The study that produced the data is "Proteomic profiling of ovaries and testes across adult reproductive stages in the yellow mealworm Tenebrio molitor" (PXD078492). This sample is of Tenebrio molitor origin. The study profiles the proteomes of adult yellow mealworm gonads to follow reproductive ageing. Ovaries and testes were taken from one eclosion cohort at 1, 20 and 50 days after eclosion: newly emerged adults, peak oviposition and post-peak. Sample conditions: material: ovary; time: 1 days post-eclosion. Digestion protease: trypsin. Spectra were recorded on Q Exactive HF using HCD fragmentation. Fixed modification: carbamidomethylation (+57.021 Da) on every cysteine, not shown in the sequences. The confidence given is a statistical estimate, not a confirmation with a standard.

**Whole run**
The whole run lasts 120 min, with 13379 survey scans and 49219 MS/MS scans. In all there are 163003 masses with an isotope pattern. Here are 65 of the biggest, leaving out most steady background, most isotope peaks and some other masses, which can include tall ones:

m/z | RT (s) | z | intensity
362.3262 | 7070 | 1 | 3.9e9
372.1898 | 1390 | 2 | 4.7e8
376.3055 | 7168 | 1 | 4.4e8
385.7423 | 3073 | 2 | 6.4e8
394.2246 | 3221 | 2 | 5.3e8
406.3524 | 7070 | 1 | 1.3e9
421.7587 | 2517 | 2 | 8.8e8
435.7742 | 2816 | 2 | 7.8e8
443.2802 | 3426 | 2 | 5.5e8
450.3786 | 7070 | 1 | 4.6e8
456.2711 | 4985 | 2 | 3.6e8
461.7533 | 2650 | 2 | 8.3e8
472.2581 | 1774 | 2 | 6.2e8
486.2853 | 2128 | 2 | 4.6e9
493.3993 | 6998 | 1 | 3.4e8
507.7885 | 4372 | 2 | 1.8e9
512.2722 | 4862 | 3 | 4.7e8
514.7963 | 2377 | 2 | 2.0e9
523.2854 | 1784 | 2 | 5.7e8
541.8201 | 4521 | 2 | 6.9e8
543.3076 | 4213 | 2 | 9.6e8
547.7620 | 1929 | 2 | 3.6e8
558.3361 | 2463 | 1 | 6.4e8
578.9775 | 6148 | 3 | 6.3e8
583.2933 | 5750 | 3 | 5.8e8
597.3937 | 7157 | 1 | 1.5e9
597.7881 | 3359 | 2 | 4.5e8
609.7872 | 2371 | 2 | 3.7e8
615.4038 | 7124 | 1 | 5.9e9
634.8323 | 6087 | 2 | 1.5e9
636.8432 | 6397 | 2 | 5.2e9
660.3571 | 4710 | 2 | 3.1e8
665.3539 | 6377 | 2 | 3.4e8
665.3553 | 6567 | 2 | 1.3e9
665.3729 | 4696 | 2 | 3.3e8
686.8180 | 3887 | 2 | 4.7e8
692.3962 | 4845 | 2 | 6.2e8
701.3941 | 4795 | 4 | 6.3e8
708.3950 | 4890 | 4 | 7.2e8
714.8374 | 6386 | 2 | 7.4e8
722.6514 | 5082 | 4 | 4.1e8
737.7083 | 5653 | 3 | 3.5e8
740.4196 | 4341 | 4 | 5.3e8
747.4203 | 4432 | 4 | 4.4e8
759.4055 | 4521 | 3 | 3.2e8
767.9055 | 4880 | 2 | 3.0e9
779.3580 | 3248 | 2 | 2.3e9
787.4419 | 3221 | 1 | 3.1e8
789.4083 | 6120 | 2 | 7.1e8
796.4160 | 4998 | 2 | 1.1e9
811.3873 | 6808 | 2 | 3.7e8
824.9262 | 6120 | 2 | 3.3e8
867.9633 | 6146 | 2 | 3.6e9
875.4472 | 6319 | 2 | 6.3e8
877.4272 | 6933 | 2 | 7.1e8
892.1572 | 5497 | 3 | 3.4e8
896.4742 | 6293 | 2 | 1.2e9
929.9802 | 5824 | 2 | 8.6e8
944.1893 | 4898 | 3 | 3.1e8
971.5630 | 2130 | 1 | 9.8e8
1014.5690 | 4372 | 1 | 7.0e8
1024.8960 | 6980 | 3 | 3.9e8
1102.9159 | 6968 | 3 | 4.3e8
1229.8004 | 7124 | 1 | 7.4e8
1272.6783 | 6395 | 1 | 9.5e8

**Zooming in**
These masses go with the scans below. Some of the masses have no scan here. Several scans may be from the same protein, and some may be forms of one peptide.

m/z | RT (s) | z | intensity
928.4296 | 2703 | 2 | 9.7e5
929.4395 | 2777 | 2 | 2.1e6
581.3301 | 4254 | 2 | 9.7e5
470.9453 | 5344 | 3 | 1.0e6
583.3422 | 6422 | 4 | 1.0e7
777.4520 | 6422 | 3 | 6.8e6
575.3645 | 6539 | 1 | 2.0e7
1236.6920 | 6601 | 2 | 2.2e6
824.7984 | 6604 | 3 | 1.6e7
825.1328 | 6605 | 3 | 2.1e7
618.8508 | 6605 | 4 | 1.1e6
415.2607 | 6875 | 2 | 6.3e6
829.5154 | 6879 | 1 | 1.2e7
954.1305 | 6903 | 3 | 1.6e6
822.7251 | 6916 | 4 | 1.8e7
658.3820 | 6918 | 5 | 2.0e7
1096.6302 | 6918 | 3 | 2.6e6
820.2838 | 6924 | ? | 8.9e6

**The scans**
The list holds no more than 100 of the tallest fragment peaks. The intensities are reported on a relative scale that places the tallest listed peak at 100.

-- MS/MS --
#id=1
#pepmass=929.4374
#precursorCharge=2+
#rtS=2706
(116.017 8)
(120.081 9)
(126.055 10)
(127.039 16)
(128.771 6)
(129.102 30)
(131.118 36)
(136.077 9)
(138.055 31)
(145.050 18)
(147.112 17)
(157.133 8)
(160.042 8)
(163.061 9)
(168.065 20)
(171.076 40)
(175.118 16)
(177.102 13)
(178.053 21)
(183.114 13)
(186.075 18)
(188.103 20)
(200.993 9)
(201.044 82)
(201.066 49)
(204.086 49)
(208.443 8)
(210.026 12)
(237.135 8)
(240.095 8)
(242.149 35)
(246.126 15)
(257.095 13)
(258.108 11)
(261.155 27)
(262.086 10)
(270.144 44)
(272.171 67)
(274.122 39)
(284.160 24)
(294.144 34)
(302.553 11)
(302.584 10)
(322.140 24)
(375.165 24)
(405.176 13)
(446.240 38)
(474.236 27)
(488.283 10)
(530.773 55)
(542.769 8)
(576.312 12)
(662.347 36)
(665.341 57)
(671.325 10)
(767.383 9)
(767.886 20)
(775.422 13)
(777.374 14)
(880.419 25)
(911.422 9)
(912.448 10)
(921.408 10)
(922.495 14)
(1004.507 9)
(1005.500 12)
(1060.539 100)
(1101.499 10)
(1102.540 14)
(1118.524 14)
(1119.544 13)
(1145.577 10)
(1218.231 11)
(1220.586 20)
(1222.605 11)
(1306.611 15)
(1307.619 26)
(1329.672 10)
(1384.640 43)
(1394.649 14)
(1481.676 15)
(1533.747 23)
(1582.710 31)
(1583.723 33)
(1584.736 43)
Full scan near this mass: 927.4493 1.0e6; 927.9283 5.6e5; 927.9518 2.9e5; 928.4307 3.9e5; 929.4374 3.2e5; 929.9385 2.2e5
First choice: LCTSSSTN(deam)DNISSNLNK as its M+2 isotope
Reliability: fair
Alternatives: LCTSSSTNDN(deam)ISSNLNK as its M+2 isotope - speculative
Protein: Beta-mannosidase-like galactose-binding domain-containing protein (GEV33_014913, A0A8J6H402)
Assignments for the first candidate: 129.102 -> y1-H2O, 147.112 -> y1, 246.126 -> a2, 261.155 -> y2, 274.122 -> b2, 375.165 -> b3, 488.283 -> y4, 662.347 -> y6, 775.422 -> y7, 1004.507 -> y9, 1101.499 -> y10-H2O, 1119.544 -> y10, 1220.586 -> y11, 1307.619 -> y12, 1394.649 -> y13, 1481.676 -> y14, 1582.710 -> y15, 1583.723 -> y15 M+1, 1584.736 -> y15 M+2

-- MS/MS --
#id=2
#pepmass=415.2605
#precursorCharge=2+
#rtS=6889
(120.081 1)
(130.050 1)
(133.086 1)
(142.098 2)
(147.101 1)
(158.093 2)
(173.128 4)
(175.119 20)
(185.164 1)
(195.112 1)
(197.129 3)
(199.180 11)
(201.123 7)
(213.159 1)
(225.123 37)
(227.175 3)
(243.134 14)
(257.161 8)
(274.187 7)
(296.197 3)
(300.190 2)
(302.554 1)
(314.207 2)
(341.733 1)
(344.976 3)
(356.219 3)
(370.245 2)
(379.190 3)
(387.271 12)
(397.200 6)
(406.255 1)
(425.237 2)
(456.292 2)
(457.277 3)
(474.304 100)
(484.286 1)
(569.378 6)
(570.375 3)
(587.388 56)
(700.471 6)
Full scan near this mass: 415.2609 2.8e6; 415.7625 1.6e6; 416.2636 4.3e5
First choice: (ac)-SLLSLVR
Reliability: firm
Protein: Uncharacterized protein (GEV33_011118, A0A8J6HBD3)
Assignments: 130.050 -> b1, 158.093 -> y1-NH3, 173.128 -> internal LS-CO, 175.119 -> y1, 185.164 -> internal LV-CO, 199.180 -> internal LL-CO, 201.123 -> internal LS, 213.159 -> internal LV, 225.123 -> b2-H2O, 227.175 -> internal LL, 243.134 -> b2, 257.161 -> y2-NH3, 274.187 -> y2, 296.197 -> internal LLS-H2O, 300.190 -> internal SLV, 314.207 -> internal LLS, 341.733 -> y6-H2O^2, 356.219 -> b3, 370.245 -> y3-NH3, 387.271 -> y3, 406.255 -> p-H2O^2, 425.237 -> b4-H2O, 456.292 -> y4-H2O, 457.277 -> y4-NH3, 474.304 -> y4, 569.378 -> y5-H2O, 587.388 -> y5, 700.471 -> y6

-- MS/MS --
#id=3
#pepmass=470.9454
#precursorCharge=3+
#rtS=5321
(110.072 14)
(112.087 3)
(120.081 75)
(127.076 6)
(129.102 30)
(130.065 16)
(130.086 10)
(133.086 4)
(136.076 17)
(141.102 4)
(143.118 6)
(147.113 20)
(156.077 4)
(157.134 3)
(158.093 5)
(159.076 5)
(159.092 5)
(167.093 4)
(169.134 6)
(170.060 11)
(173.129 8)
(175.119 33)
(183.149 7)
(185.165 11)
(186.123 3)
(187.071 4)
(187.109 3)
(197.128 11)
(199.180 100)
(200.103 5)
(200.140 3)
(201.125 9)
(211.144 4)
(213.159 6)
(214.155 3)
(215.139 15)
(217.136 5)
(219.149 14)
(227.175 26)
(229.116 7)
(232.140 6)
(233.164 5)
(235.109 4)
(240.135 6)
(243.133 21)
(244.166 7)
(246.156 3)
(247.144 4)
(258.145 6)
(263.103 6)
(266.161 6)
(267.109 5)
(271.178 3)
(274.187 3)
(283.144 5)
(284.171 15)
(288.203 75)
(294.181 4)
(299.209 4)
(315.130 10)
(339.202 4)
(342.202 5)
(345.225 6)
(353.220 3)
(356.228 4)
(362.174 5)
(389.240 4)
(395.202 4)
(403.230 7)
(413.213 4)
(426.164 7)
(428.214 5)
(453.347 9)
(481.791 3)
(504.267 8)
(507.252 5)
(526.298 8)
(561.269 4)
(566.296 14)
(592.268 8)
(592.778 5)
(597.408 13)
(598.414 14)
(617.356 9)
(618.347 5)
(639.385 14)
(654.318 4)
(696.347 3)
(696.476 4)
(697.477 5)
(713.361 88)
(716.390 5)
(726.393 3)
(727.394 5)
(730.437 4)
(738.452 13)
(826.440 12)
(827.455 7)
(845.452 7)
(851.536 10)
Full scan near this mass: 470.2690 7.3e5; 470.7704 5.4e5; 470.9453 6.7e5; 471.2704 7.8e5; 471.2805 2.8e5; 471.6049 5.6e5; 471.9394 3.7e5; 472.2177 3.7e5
First choice: QKVPIDILDIEK
Reliability: firm
Protein: Beta-mannosidase-like galactose-binding domain-containing protein (GEV33_014913, A0A8J6H402)
Assignments: 120.081 -> b2-H2O^2, 129.102 -> y1-H2O, 130.086 -> y1-NH3, 147.113 -> y1, 240.135 -> b2-NH3, 258.145 -> y2-H2O, 339.202 -> b3-NH3, 356.228 -> b3, 389.240 -> y3, 504.267 -> y4, 617.356 -> y5, 730.437 -> y6, 827.455 -> y7-H2O, 845.452 -> y7

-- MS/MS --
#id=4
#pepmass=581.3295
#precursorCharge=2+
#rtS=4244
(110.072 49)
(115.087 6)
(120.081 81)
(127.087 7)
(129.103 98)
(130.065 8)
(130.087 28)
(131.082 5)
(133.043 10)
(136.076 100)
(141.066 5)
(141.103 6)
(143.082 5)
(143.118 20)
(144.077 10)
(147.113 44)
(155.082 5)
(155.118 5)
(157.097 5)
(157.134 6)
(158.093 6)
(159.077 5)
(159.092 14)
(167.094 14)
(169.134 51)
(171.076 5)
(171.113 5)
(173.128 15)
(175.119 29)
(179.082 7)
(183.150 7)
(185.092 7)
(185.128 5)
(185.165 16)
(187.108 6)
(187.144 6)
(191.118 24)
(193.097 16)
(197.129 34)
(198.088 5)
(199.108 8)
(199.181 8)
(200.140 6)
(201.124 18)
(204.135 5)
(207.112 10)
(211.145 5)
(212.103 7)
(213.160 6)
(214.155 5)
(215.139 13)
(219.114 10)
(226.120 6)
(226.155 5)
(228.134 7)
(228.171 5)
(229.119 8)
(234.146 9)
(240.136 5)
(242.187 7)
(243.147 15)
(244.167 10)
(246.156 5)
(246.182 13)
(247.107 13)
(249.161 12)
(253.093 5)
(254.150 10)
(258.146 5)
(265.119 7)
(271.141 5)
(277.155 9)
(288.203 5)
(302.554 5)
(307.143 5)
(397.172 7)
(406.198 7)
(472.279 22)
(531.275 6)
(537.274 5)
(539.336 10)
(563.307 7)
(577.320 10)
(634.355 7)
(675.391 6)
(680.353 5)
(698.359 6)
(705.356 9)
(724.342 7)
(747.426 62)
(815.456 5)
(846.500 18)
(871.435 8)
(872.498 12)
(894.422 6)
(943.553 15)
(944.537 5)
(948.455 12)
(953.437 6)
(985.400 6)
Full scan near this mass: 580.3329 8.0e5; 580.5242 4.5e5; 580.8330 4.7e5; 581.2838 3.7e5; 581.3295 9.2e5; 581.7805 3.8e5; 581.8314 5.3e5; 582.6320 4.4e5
First choice: FAPVGLTTEVK
Reliability: firm
Protein: Elongation factor 1-alpha (GEV33_007756, A0A8J6LAR4)
Assignments: 120.081 -> Imm-F, 129.103 -> y1-H2O, 130.087 -> y1-NH3, 147.113 -> y1, 191.118 -> a2, 219.114 -> b2, 228.171 -> y2-H2O, 246.182 -> y2, 254.150 -> internal PVG, 472.279 -> y9^2, 577.320 -> y5, 747.426 -> y7, 846.500 -> y8, 943.553 -> y9

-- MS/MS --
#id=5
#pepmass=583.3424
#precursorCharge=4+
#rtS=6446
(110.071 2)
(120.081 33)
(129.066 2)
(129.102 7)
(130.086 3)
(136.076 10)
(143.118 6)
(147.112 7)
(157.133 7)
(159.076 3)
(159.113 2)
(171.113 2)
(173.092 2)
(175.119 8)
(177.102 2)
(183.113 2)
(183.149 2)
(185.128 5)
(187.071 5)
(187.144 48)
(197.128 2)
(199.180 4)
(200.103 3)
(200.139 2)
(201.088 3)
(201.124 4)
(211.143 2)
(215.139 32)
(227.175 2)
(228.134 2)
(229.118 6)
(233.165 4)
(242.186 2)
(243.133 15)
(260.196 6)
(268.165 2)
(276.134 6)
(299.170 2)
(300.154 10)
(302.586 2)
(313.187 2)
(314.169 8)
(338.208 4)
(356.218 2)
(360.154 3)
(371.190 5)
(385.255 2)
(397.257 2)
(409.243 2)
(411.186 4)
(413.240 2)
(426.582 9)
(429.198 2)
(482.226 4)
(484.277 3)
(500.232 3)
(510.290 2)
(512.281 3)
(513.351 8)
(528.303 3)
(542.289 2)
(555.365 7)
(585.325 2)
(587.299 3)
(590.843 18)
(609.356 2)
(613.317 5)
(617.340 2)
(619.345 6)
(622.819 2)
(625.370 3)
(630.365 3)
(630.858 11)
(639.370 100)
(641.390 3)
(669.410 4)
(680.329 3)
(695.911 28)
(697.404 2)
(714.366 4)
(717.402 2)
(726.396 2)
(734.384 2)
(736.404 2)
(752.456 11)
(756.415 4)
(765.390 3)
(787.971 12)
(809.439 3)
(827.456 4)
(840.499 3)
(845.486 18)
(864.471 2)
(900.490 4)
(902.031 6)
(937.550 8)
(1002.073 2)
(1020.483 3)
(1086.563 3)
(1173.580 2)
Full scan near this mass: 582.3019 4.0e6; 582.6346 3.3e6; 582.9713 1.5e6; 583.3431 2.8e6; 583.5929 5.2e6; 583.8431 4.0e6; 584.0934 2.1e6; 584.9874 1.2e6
First choice: TLIEALDAILPPSRPTEKPLR
Reliability: firm
Protein: Elongation factor 1-alpha (GEV33_007756, A0A8J6LAR4)
Assignments: 157.133 -> internal AL-CO, 159.076 -> internal DA-CO, 173.092 -> internal EA-CO, 175.119 -> y1, 183.149 -> internal LP-CO, 185.128 -> internal AL, 187.071 -> internal DA, 187.144 -> a2, 197.128 -> b2-H2O, 199.180 -> internal LI-CO, 201.088 -> internal EA, 201.124 -> internal LD-CO, 211.143 -> internal LP, 215.139 -> b2, 227.175 -> internal LI, 229.118 -> internal LD, 243.133 -> internal IE, 300.154 -> internal ALD, 313.187 -> y5-NH3^2, 314.169 -> internal IEA, 338.208 -> internal LIE-H2O, 356.218 -> internal LIE, 371.190 -> internal ALDA, 385.255 -> y3, 413.240 -> internal LDAI, 426.582 -> y11^3, 429.198 -> internal EALD, 510.290 -> b5-H2O, 513.351 -> y4, 528.303 -> b5, 590.843 -> y10^2, 625.370 -> y17^3, 630.365 -> y11-H2O^2, 630.858 -> y11-NH3^2, 639.370 -> y11^2, 641.390 -> b6, 695.911 -> y12^2, 752.456 -> y13^2, 756.415 -> b7, 787.971 -> y14^2, 809.439 -> b8-H2O, 827.456 -> b8, 840.499 -> y7, 845.486 -> y15^2, 900.490 -> b17-H2O^2, 902.031 -> y16^2, 937.550 -> y17^2, 1002.073 -> y18^2

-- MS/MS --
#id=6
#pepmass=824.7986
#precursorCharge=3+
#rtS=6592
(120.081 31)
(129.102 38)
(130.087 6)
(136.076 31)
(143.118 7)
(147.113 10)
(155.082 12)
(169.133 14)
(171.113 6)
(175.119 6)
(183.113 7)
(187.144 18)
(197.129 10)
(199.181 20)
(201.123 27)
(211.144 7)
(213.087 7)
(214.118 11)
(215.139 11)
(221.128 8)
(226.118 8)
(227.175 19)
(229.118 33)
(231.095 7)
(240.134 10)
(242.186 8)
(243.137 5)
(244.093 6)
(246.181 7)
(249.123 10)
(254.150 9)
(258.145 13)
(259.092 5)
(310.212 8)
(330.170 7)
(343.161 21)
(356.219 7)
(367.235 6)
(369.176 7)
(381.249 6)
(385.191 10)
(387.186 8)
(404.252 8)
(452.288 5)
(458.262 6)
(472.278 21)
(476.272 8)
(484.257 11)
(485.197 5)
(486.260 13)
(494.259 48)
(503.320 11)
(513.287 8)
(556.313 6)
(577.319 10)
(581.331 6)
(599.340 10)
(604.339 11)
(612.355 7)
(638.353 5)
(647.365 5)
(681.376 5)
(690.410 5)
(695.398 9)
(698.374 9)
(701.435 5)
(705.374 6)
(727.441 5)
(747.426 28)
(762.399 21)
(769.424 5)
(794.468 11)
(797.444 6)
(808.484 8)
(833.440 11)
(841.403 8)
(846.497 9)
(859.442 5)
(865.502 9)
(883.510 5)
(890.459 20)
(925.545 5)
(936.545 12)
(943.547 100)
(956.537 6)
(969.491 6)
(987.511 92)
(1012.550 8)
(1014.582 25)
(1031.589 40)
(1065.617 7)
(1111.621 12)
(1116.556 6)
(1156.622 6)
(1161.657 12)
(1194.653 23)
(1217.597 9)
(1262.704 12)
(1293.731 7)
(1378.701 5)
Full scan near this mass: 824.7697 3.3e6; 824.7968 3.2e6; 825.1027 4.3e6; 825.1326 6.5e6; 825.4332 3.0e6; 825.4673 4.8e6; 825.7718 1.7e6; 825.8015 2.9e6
Compared with scan 4, this peptide measures about 1310.73 Da heavier. Shared peaks include that scan's y1, y2, y5, y7, y8, y9 and y9^2.
First choice: VETGVLKPGMVVTFAPVGLTTEVK
Reliability: firm
Protein: Elongation factor 1-alpha (GEV33_007756, A0A8J6LAR4)
Assignments: 120.081 -> Imm-F, 129.102 -> y1-H2O, 130.087 -> y1-NH3, 147.113 -> y1, 201.123 -> a2, 229.118 -> b2, 240.134 -> internal TGV-H2O, 246.181 -> y2, 254.150 -> internal PVG, 258.145 -> internal TGV, 330.170 -> b3, 367.235 -> internal PVGL, 369.176 -> b4-H2O, 385.191 -> internal PGMV, 387.186 -> b4, 458.262 -> y4-H2O, 472.278 -> y9^2, 476.272 -> y4, 484.257 -> internal PGMVV, 486.260 -> b5, 556.313 -> b11^2, 577.319 -> y5, 581.331 -> y11^2, 599.340 -> b6, 647.365 -> b13-H2O^2, 690.410 -> y6, 727.441 -> b7, 747.426 -> y7, 846.497 -> y8, 925.545 -> y9-H2O, 943.547 -> y9, 1012.550 -> b10, 1014.582 -> y10, 1111.621 -> b11, 1161.657 -> y11, 1262.704 -> y12, 1293.731 -> b13-H2O
Probably mixed in: LLEEPLVAAYGVTEPGAGSDVSGIK, 3+, precursor 824.77. Ions: 227.175 -> b2, 356.219 -> b3, 404.252 -> y4, 503.320 -> y5, 695.398 -> b6, 705.374 -> y7, 762.399 -> y8, 794.468 -> b7, 833.440 -> y9, 865.502 -> b8, 890.459 -> y10, 936.545 -> b9, 987.511 -> y11, 1116.556 -> y12, 1156.622 -> b11, 1217.597 -> y13

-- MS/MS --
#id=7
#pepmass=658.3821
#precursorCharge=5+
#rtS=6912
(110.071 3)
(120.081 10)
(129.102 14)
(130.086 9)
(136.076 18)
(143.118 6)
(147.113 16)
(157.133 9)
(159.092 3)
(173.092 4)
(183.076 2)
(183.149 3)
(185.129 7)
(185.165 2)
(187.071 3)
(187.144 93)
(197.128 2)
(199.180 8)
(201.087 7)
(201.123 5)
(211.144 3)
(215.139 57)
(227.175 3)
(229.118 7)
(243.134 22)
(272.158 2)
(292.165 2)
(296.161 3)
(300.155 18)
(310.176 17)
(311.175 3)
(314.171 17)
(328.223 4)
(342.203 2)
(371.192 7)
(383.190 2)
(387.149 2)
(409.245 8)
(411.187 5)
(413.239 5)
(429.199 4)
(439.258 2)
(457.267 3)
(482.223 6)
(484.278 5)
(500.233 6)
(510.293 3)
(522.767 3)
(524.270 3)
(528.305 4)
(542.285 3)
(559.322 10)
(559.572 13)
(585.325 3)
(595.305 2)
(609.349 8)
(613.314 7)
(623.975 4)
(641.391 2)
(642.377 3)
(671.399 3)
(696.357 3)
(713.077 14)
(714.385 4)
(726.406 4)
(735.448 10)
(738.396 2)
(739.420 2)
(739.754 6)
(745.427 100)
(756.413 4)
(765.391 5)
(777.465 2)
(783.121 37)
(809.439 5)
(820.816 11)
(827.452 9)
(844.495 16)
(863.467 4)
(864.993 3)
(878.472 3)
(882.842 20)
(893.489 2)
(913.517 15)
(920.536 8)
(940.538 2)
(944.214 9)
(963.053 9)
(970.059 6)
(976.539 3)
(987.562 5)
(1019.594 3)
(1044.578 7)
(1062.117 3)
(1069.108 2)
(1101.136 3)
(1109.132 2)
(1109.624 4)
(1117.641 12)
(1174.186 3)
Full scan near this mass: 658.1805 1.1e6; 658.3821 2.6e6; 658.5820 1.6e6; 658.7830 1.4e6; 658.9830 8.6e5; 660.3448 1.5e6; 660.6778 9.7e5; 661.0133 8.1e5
First choice: TLIEALDAILPPSRPTEKPLRLPLQDVYK as its M+1 isotope
Reliability: firm
Protein: Elongation factor 1-alpha (GEV33_007756, A0A8J6LAR4)
Assignments: 129.102 -> y1-H2O, 130.086 -> y1-NH3, 136.076 -> Imm-Y, 147.113 -> y1, 157.133 -> internal AL-CO, 173.092 -> internal EA-CO, 183.076 -> internal EA-H2O, 183.149 -> internal LP-CO, 185.129 -> internal AL, 187.071 -> internal DA, 187.144 -> a2, 197.128 -> b2-H2O, 199.180 -> internal LI-CO, 201.087 -> internal EA, 201.123 -> internal LD-CO, 211.144 -> internal LP, 215.139 -> b2, 227.175 -> internal LI, 229.118 -> internal LD, 243.134 -> internal IE, 292.165 -> y2-H2O, 296.161 -> internal IEA-H2O, 300.155 -> internal ALD, 310.176 -> y2, 314.171 -> internal IEA, 328.223 -> b3, 371.192 -> internal ALDA, 409.245 -> y3, 413.239 -> internal LDAI, 429.199 -> internal EALD, 439.258 -> b4-H2O, 457.267 -> b4, 510.293 -> b5-H2O, 524.270 -> y4, 528.305 -> b5, 641.391 -> b6, 671.399 -> y11^2, 713.077 -> y18^3, 735.448 -> y12^2, 738.396 -> b7-H2O, 745.427 -> y19^3, 756.413 -> b7, 783.121 -> y20^3, 809.439 -> b8-H2O, 820.816 -> y21^3, 827.452 -> b8, 844.495 -> y22^3, 882.842 -> y23^3, 920.536 -> y24^3, 940.538 -> b9, 944.214 -> y25^3, 1069.108 -> y18^2, 1109.132 -> y19-NH3^2, 1109.624 -> y19-NH3^2 M+1, 1117.641 -> y19^2, 1174.186 -> y20^2

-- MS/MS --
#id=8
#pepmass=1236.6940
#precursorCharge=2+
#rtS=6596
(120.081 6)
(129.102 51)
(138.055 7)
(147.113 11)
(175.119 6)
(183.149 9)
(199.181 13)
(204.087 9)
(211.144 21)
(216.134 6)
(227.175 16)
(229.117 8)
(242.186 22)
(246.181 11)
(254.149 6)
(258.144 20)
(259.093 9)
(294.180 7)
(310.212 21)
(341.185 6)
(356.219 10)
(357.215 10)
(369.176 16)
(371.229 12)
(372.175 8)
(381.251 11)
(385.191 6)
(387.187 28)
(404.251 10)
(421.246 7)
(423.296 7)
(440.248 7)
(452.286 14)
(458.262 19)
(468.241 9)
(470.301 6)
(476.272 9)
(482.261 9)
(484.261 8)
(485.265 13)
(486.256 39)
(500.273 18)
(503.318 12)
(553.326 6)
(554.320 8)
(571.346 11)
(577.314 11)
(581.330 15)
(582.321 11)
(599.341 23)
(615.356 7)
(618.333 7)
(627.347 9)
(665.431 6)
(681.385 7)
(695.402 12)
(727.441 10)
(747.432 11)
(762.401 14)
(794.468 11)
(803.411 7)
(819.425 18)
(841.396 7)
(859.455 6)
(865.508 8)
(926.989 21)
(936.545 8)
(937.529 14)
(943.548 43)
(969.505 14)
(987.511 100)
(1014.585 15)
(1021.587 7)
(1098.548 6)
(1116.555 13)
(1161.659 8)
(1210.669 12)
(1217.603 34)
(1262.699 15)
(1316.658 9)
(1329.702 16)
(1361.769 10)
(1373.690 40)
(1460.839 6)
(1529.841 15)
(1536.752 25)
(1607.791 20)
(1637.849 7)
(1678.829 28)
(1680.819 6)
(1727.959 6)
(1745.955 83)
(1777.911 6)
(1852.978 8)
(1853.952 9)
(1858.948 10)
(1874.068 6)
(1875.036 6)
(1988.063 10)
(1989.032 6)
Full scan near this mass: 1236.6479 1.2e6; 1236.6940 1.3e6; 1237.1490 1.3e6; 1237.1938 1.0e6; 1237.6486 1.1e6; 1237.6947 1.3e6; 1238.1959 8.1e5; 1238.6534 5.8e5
Same neutral mass as scan 6, at another charge and at about the same time. The peaks in common include that scan's y2, y4, y5, y7, y9, y10, y11 and y12.
First choice: VETGVLKPGMVVTFAPVGLTTEVK
Reliability: firm
Protein: Elongation factor 1-alpha (GEV33_007756, A0A8J6LAR4)
Assignments: 120.081 -> Imm-F, 129.102 -> y1-H2O, 147.113 -> y1, 229.117 -> b2, 246.181 -> y2, 254.149 -> internal PVG, 258.144 -> internal TGV, 357.215 -> y3-H2O, 369.176 -> b4-H2O, 371.229 -> internal TGVL, 385.191 -> internal PGMV, 387.187 -> b4, 458.262 -> y4-H2O, 468.241 -> b5-H2O, 476.272 -> y4, 484.261 -> internal PGMVV, 486.256 -> b5, 571.346 -> a6, 577.314 -> y5, 581.330 -> b6-H2O, 599.341 -> b6, 681.385 -> y13^2, 727.441 -> b7, 747.432 -> y7, 937.529 -> y18^2, 943.548 -> y9, 1014.585 -> y10, 1161.659 -> y11, 1262.699 -> y12, 1361.769 -> y13, 1460.839 -> y14, 1529.841 -> b15, 1727.959 -> y17-H2O, 1745.955 -> y17
Probably mixed in: LLEEPLVAAYGVTEPGAGSDVSGIK, 2+, precursor 1236.65. Ions: 227.175 -> b2, 356.219 -> b3, 404.251 -> y4, 485.265 -> b4, 503.318 -> y5, 695.402 -> b6, 762.401 -> y8, 794.468 -> b7, 865.508 -> b8, 936.545 -> b9, 987.511 -> y11, 1116.555 -> y12, 1217.603 -> y13, 1373.690 -> y15, 1536.752 -> y16, 1607.791 -> y17, 1678.829 -> y18

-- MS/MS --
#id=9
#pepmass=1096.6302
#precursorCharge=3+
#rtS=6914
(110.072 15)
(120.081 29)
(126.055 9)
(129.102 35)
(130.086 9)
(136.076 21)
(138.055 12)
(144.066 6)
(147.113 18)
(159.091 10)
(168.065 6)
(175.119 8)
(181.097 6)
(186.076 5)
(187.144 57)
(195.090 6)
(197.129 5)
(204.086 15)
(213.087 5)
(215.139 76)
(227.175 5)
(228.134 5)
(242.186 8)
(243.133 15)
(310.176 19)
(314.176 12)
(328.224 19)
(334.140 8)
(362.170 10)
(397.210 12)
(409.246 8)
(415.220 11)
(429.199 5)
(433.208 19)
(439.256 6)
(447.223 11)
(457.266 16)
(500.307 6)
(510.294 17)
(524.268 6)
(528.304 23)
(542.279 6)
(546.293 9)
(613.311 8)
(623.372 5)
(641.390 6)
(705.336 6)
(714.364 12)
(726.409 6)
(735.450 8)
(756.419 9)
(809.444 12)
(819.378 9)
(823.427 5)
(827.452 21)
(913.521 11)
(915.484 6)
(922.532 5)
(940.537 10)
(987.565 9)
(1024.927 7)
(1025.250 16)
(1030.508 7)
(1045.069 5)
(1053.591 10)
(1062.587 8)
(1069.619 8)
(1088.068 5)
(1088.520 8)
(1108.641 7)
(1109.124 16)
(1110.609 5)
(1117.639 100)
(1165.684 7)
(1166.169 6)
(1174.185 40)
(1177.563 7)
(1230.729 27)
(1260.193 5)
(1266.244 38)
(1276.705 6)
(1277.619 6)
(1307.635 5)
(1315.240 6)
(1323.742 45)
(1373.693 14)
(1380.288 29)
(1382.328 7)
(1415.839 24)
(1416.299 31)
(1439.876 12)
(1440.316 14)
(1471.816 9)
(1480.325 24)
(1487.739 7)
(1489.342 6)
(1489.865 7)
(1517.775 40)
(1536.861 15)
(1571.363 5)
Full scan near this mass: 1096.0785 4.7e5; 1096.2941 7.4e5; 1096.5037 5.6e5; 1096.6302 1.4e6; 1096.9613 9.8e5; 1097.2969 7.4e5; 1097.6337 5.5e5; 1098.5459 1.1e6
First choice: TLIEALDAILPPSRPTEKPLRLPLQDVYK as its M+1 isotope
Reliability: firm
Protein: Elongation factor 1-alpha (GEV33_007756, A0A8J6LAR4)
Assignments: 129.102 -> y1-H2O, 130.086 -> y1-NH3, 136.076 -> Imm-Y, 147.113 -> y1, 187.144 -> a2, 197.129 -> b2-H2O, 215.139 -> b2, 227.175 -> internal LI, 243.133 -> internal IE, 310.176 -> y2, 328.224 -> b3, 409.246 -> y3, 429.199 -> internal EALD, 439.256 -> b4-H2O, 457.266 -> b4, 500.307 -> a5, 510.294 -> b5-H2O, 524.268 -> y4, 528.304 -> b5, 623.372 -> b6-H2O, 641.390 -> b6, 735.450 -> y12^2, 756.419 -> b7, 809.444 -> b8-H2O, 827.452 -> b8, 922.532 -> b9-H2O, 940.537 -> b9, 1024.927 -> y27^3, 1069.619 -> b20-H2O^2, 1108.641 -> y19-H2O^2, 1109.124 -> y19-NH3^2, 1117.639 -> y19^2, 1165.684 -> y20-NH3^2, 1174.185 -> y20^2, 1230.729 -> y21^2, 1266.244 -> y22^2, 1315.240 -> y23-NH3^2, 1323.742 -> y23^2, 1380.288 -> y24^2, 1382.328 -> b25^2, 1415.839 -> y25^2, 1471.816 -> y26-NH3^2, 1480.325 -> y26^2, 1489.342 -> b27^2, 1536.861 -> y27^2

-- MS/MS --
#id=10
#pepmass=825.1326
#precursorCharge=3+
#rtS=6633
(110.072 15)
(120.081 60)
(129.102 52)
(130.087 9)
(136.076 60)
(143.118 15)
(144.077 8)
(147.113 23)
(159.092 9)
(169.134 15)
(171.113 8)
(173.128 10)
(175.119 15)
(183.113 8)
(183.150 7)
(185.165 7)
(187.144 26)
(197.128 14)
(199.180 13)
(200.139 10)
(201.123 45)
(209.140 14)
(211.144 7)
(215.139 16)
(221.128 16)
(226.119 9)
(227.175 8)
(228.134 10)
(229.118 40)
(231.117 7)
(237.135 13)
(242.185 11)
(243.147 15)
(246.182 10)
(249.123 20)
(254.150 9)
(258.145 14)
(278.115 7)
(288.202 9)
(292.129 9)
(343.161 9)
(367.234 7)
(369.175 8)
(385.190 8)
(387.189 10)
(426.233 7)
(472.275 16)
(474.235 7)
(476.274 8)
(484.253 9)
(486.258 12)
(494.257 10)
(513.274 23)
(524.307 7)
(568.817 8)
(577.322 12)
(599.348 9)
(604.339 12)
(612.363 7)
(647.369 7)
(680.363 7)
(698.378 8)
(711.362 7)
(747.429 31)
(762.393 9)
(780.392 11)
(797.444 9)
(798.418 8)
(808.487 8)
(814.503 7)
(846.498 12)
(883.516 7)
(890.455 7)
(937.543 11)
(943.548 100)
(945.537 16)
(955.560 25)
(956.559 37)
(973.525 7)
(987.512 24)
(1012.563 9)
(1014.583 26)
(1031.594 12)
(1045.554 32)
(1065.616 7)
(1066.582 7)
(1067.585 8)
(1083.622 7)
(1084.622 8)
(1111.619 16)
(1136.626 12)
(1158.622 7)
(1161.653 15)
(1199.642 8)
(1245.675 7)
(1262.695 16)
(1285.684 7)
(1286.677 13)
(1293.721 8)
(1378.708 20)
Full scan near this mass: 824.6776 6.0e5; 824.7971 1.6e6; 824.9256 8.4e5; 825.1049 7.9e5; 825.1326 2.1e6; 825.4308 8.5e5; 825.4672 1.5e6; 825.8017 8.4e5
First choice: VETGVLKPGMVVTFAPVGLTTEVK as its M+1 isotope
Reliability: firm
Protein: Elongation factor 1-alpha (GEV33_007756, A0A8J6LAR4)
Assignments: 120.081 -> Imm-F, 129.102 -> y1-H2O, 130.087 -> y1-NH3, 147.113 -> y1, 201.123 -> a2, 229.118 -> b2, 246.182 -> y2, 254.150 -> internal PVG, 258.145 -> internal TGV, 367.234 -> internal PVGL, 369.175 -> b4-H2O, 385.190 -> internal PGMV, 387.189 -> b4, 472.275 -> y9^2, 476.274 -> y4, 486.258 -> b5, 577.322 -> y5, 599.348 -> b6, 647.369 -> b13-H2O^2, 747.429 -> y7, 846.498 -> y8, 937.543 -> y18^2, 943.548 -> y9, 1012.563 -> b10, 1014.583 -> y10, 1083.622 -> a11, 1084.622 -> a11 M+1, 1111.619 -> b11, 1161.653 -> y11, 1245.675 -> y12-NH3, 1262.695 -> y12, 1293.721 -> b13-H2O

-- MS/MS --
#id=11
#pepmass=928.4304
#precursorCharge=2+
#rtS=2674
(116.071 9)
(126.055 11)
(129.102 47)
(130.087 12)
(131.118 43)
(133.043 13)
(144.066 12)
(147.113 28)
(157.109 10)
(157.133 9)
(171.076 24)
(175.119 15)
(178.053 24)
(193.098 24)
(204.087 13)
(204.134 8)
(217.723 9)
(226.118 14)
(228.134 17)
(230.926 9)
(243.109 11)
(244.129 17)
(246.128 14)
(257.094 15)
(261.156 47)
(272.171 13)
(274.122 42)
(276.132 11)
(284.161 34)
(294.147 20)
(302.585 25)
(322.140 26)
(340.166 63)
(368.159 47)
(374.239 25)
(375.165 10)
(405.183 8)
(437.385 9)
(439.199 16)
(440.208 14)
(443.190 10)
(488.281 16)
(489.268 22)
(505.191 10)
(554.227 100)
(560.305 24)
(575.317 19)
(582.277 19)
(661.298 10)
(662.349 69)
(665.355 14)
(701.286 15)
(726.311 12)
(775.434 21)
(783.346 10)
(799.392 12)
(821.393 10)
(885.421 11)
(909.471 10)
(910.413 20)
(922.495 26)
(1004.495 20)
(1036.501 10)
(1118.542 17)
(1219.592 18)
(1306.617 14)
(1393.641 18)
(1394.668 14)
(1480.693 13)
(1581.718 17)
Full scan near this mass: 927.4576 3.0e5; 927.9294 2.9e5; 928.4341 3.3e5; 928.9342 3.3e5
First choice: LCTSSSTNDNISSNLNK as its M+1 isotope
Reliability: firm
Protein: Beta-mannosidase-like galactose-binding domain-containing protein (GEV33_014913, A0A8J6H402)
Assignments: 129.102 -> y1-H2O, 130.087 -> y1-NH3, 133.043 -> Imm-C(cam), 147.113 -> y1, 244.129 -> y2-NH3, 246.128 -> a2, 261.156 -> y2, 274.122 -> b2, 374.239 -> y3, 375.165 -> b3, 488.281 -> y4, 575.317 -> y5, 662.349 -> y6, 775.434 -> y7, 1004.495 -> y9, 1118.542 -> y10, 1219.592 -> y11, 1306.617 -> y12, 1393.641 -> y13, 1480.693 -> y14, 1581.718 -> y15

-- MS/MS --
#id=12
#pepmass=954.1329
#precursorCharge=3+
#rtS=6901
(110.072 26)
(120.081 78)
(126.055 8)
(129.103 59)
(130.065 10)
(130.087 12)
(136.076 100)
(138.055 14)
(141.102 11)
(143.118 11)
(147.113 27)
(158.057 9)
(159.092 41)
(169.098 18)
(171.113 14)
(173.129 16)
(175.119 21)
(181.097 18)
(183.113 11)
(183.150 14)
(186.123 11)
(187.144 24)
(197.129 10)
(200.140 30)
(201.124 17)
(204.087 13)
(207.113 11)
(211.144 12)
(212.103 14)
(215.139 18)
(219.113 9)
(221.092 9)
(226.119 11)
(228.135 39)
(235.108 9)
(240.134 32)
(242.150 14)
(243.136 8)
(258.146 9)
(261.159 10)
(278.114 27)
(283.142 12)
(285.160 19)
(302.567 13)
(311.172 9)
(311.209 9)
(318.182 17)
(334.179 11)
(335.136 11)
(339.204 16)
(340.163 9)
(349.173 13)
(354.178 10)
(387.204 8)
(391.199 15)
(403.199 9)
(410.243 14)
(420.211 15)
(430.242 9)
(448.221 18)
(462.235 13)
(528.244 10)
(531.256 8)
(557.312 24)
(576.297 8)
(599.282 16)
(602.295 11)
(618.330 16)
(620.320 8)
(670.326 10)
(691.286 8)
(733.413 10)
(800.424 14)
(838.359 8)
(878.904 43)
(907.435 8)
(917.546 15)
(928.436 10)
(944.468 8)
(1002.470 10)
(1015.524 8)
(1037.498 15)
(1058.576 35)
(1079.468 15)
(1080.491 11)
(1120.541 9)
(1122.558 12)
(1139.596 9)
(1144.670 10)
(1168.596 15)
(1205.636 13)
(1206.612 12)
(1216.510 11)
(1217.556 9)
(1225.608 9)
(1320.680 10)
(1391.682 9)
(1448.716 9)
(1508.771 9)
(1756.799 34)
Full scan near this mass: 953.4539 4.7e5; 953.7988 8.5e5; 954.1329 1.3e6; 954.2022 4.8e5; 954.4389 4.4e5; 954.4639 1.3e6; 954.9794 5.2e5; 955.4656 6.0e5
First choice: IGYNPAAVAFVPISGWHGDNMLEASDK as its M+1 isotope
Reliability: firm
Protein: Elongation factor 1-alpha (GEV33_007756, A0A8J6LAR4)
Assignments: 110.072 -> Imm-H, 120.081 -> Imm-F, 129.103 -> y1-H2O, 130.087 -> y1-NH3, 136.076 -> Imm-Y, 143.118 -> a2, 147.113 -> y1, 159.092 -> Imm-W, 171.113 -> b2, 240.134 -> internal PAA, 242.150 -> internal AAV, 258.146 -> internal ISG, 283.142 -> internal NPA, 318.182 -> internal VAF, 334.179 -> b3, 335.136 -> internal GYN, 339.204 -> internal PAAV, 349.173 -> y3, 354.178 -> internal NPAA, 410.243 -> internal PAAVA, 420.211 -> y4, 448.221 -> b4, 528.244 -> b5-NH3, 557.312 -> internal PAAVAF, 599.282 -> b6-NH3, 670.326 -> b7-NH3, 878.904 -> y16^2, 928.436 -> y17^2, 1037.498 -> y19^2, 1079.468 -> y10, 1122.558 -> y21^2, 1756.799 -> y16

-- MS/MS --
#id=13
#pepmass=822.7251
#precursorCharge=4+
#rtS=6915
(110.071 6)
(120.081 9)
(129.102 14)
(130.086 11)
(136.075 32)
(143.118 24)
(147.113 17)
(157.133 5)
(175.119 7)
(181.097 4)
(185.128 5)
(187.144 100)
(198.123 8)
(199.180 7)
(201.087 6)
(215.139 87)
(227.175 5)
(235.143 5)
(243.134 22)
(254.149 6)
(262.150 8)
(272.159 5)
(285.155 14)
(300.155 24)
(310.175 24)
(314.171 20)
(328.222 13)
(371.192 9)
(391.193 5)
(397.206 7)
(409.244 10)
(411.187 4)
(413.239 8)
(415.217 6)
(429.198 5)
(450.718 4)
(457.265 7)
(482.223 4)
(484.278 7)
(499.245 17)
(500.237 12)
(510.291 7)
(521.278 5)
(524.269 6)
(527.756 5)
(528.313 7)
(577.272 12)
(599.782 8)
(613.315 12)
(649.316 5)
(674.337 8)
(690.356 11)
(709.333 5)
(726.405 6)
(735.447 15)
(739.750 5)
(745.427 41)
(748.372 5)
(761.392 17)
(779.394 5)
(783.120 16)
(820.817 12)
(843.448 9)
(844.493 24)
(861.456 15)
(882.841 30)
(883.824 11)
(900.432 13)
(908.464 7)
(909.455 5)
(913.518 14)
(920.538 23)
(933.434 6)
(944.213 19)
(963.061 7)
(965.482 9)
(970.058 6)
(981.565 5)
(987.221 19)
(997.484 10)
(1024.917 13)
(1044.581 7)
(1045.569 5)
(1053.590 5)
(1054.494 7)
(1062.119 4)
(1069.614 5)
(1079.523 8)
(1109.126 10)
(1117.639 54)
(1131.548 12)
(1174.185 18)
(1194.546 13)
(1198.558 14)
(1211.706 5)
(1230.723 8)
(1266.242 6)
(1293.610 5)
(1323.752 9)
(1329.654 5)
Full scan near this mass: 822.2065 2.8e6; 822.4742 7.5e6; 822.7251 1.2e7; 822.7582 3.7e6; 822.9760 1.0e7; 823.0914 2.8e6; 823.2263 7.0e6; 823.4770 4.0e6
First choice: TLIEALDAILPPSRPTEKPLRLPLQDVYK as its M+1 isotope
Reliability: firm
Protein: Elongation factor 1-alpha (GEV33_007756, A0A8J6LAR4)
Assignments: 129.102 -> y1-H2O, 130.086 -> y1-NH3, 136.075 -> Imm-Y, 147.113 -> y1, 157.133 -> internal AL-CO, 185.128 -> internal AL, 187.144 -> a2, 199.180 -> internal LI-CO, 201.087 -> internal EA, 215.139 -> b2, 227.175 -> internal LI, 243.134 -> internal IE, 300.155 -> internal ALD, 310.175 -> y2, 314.171 -> internal IEA, 328.222 -> b3, 371.192 -> internal ALDA, 409.244 -> y3, 413.239 -> internal LDAI, 429.198 -> internal EALD, 457.265 -> b4, 510.291 -> b5-H2O, 524.269 -> y4, 735.447 -> y12^2, 745.427 -> y19^3, 783.120 -> y20^3, 820.817 -> y21^3, 844.493 -> y22^3, 882.841 -> y23^3, 920.538 -> y24^3, 944.213 -> y25^3, 987.221 -> y26^3, 1024.917 -> y27^3, 1069.614 -> b20-H2O^2, 1109.126 -> y19-NH3^2, 1117.639 -> y19^2, 1174.185 -> y20^2, 1230.723 -> y21^2, 1266.242 -> y22^2, 1323.752 -> y23^2

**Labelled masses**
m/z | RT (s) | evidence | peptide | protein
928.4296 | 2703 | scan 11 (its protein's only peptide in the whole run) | LCTSSSTNDNISSNLNK as its M+1 isotope | Beta-mannosidase-like galactose-binding domain-containing protein (A0A8J6H402) (rests on one peptide)
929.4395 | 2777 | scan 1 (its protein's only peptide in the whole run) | LCTSSSTN(deam)DNISSNLNK as its M+2 isotope (uncertain) | Beta-mannosidase-like galactose-binding domain-containing protein (A0A8J6H402) (rests on one peptide)
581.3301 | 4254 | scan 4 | FAPVGLTTEVK | Elongation factor 1-alpha (A0A8J6LAR4)
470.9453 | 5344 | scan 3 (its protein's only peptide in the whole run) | QKVPIDILDIEK | Beta-mannosidase-like galactose-binding domain-containing protein (A0A8J6H402) (rests on one peptide)
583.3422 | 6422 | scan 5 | TLIEALDAILPPSRPTEKPLR | Elongation factor 1-alpha (A0A8J6LAR4)
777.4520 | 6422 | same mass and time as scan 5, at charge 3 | TLIEALDAILPPSRPTEKPLR | Elongation factor 1-alpha (A0A8J6LAR4)
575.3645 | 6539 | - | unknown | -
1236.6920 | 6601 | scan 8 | VETGVLKPGMVVTFAPVGLTTEVK | Elongation factor 1-alpha (A0A8J6LAR4)
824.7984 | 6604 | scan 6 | VETGVLKPGMVVTFAPVGLTTEVK | Elongation factor 1-alpha (A0A8J6LAR4)
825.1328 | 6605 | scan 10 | VETGVLKPGMVVTFAPVGLTTEVK as its M+1 isotope | Elongation factor 1-alpha (A0A8J6LAR4)
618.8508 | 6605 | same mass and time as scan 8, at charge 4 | VETGVLKPGMVVTFAPVGLTTEVK | Elongation factor 1-alpha (A0A8J6LAR4)
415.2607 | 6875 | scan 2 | (ac)-SLLSLVR | Uncharacterized protein (A0A8J6HBD3)
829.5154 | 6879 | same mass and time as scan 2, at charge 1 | (ac)-SLLSLVR | Uncharacterized protein (A0A8J6HBD3)
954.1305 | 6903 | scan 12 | IGYNPAAVAFVPISGWHGDNMLEASDK as its M+1 isotope | Elongation factor 1-alpha (A0A8J6LAR4)
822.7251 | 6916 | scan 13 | TLIEALDAILPPSRPTEKPLRLPLQDVYK as its M+1 isotope | Elongation factor 1-alpha (A0A8J6LAR4)
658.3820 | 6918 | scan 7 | TLIEALDAILPPSRPTEKPLRLPLQDVYK as its M+1 isotope | Elongation factor 1-alpha (A0A8J6LAR4)
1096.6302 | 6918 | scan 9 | TLIEALDAILPPSRPTEKPLRLPLQDVYK as its M+1 isotope | Elongation factor 1-alpha (A0A8J6LAR4)
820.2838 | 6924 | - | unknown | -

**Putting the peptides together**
- Scans 1, 3 and 11: 2 peptides of Beta-mannosidase-like galactose-binding domain-containing protein (GEV33_014913, A0A8J6H402). These scans cover residues 57-73 and 85-96 of its 599 residues.
- Scans 4, 5, 6, 7, 8, 9, 10, 12 and 13: 5 peptides of Elongation factor 1-alpha (GEV33_007756, A0A8J6LAR4). These scans cover residues 1556-1582, 1602-1630 and 1642-1665 of its 2474 residues.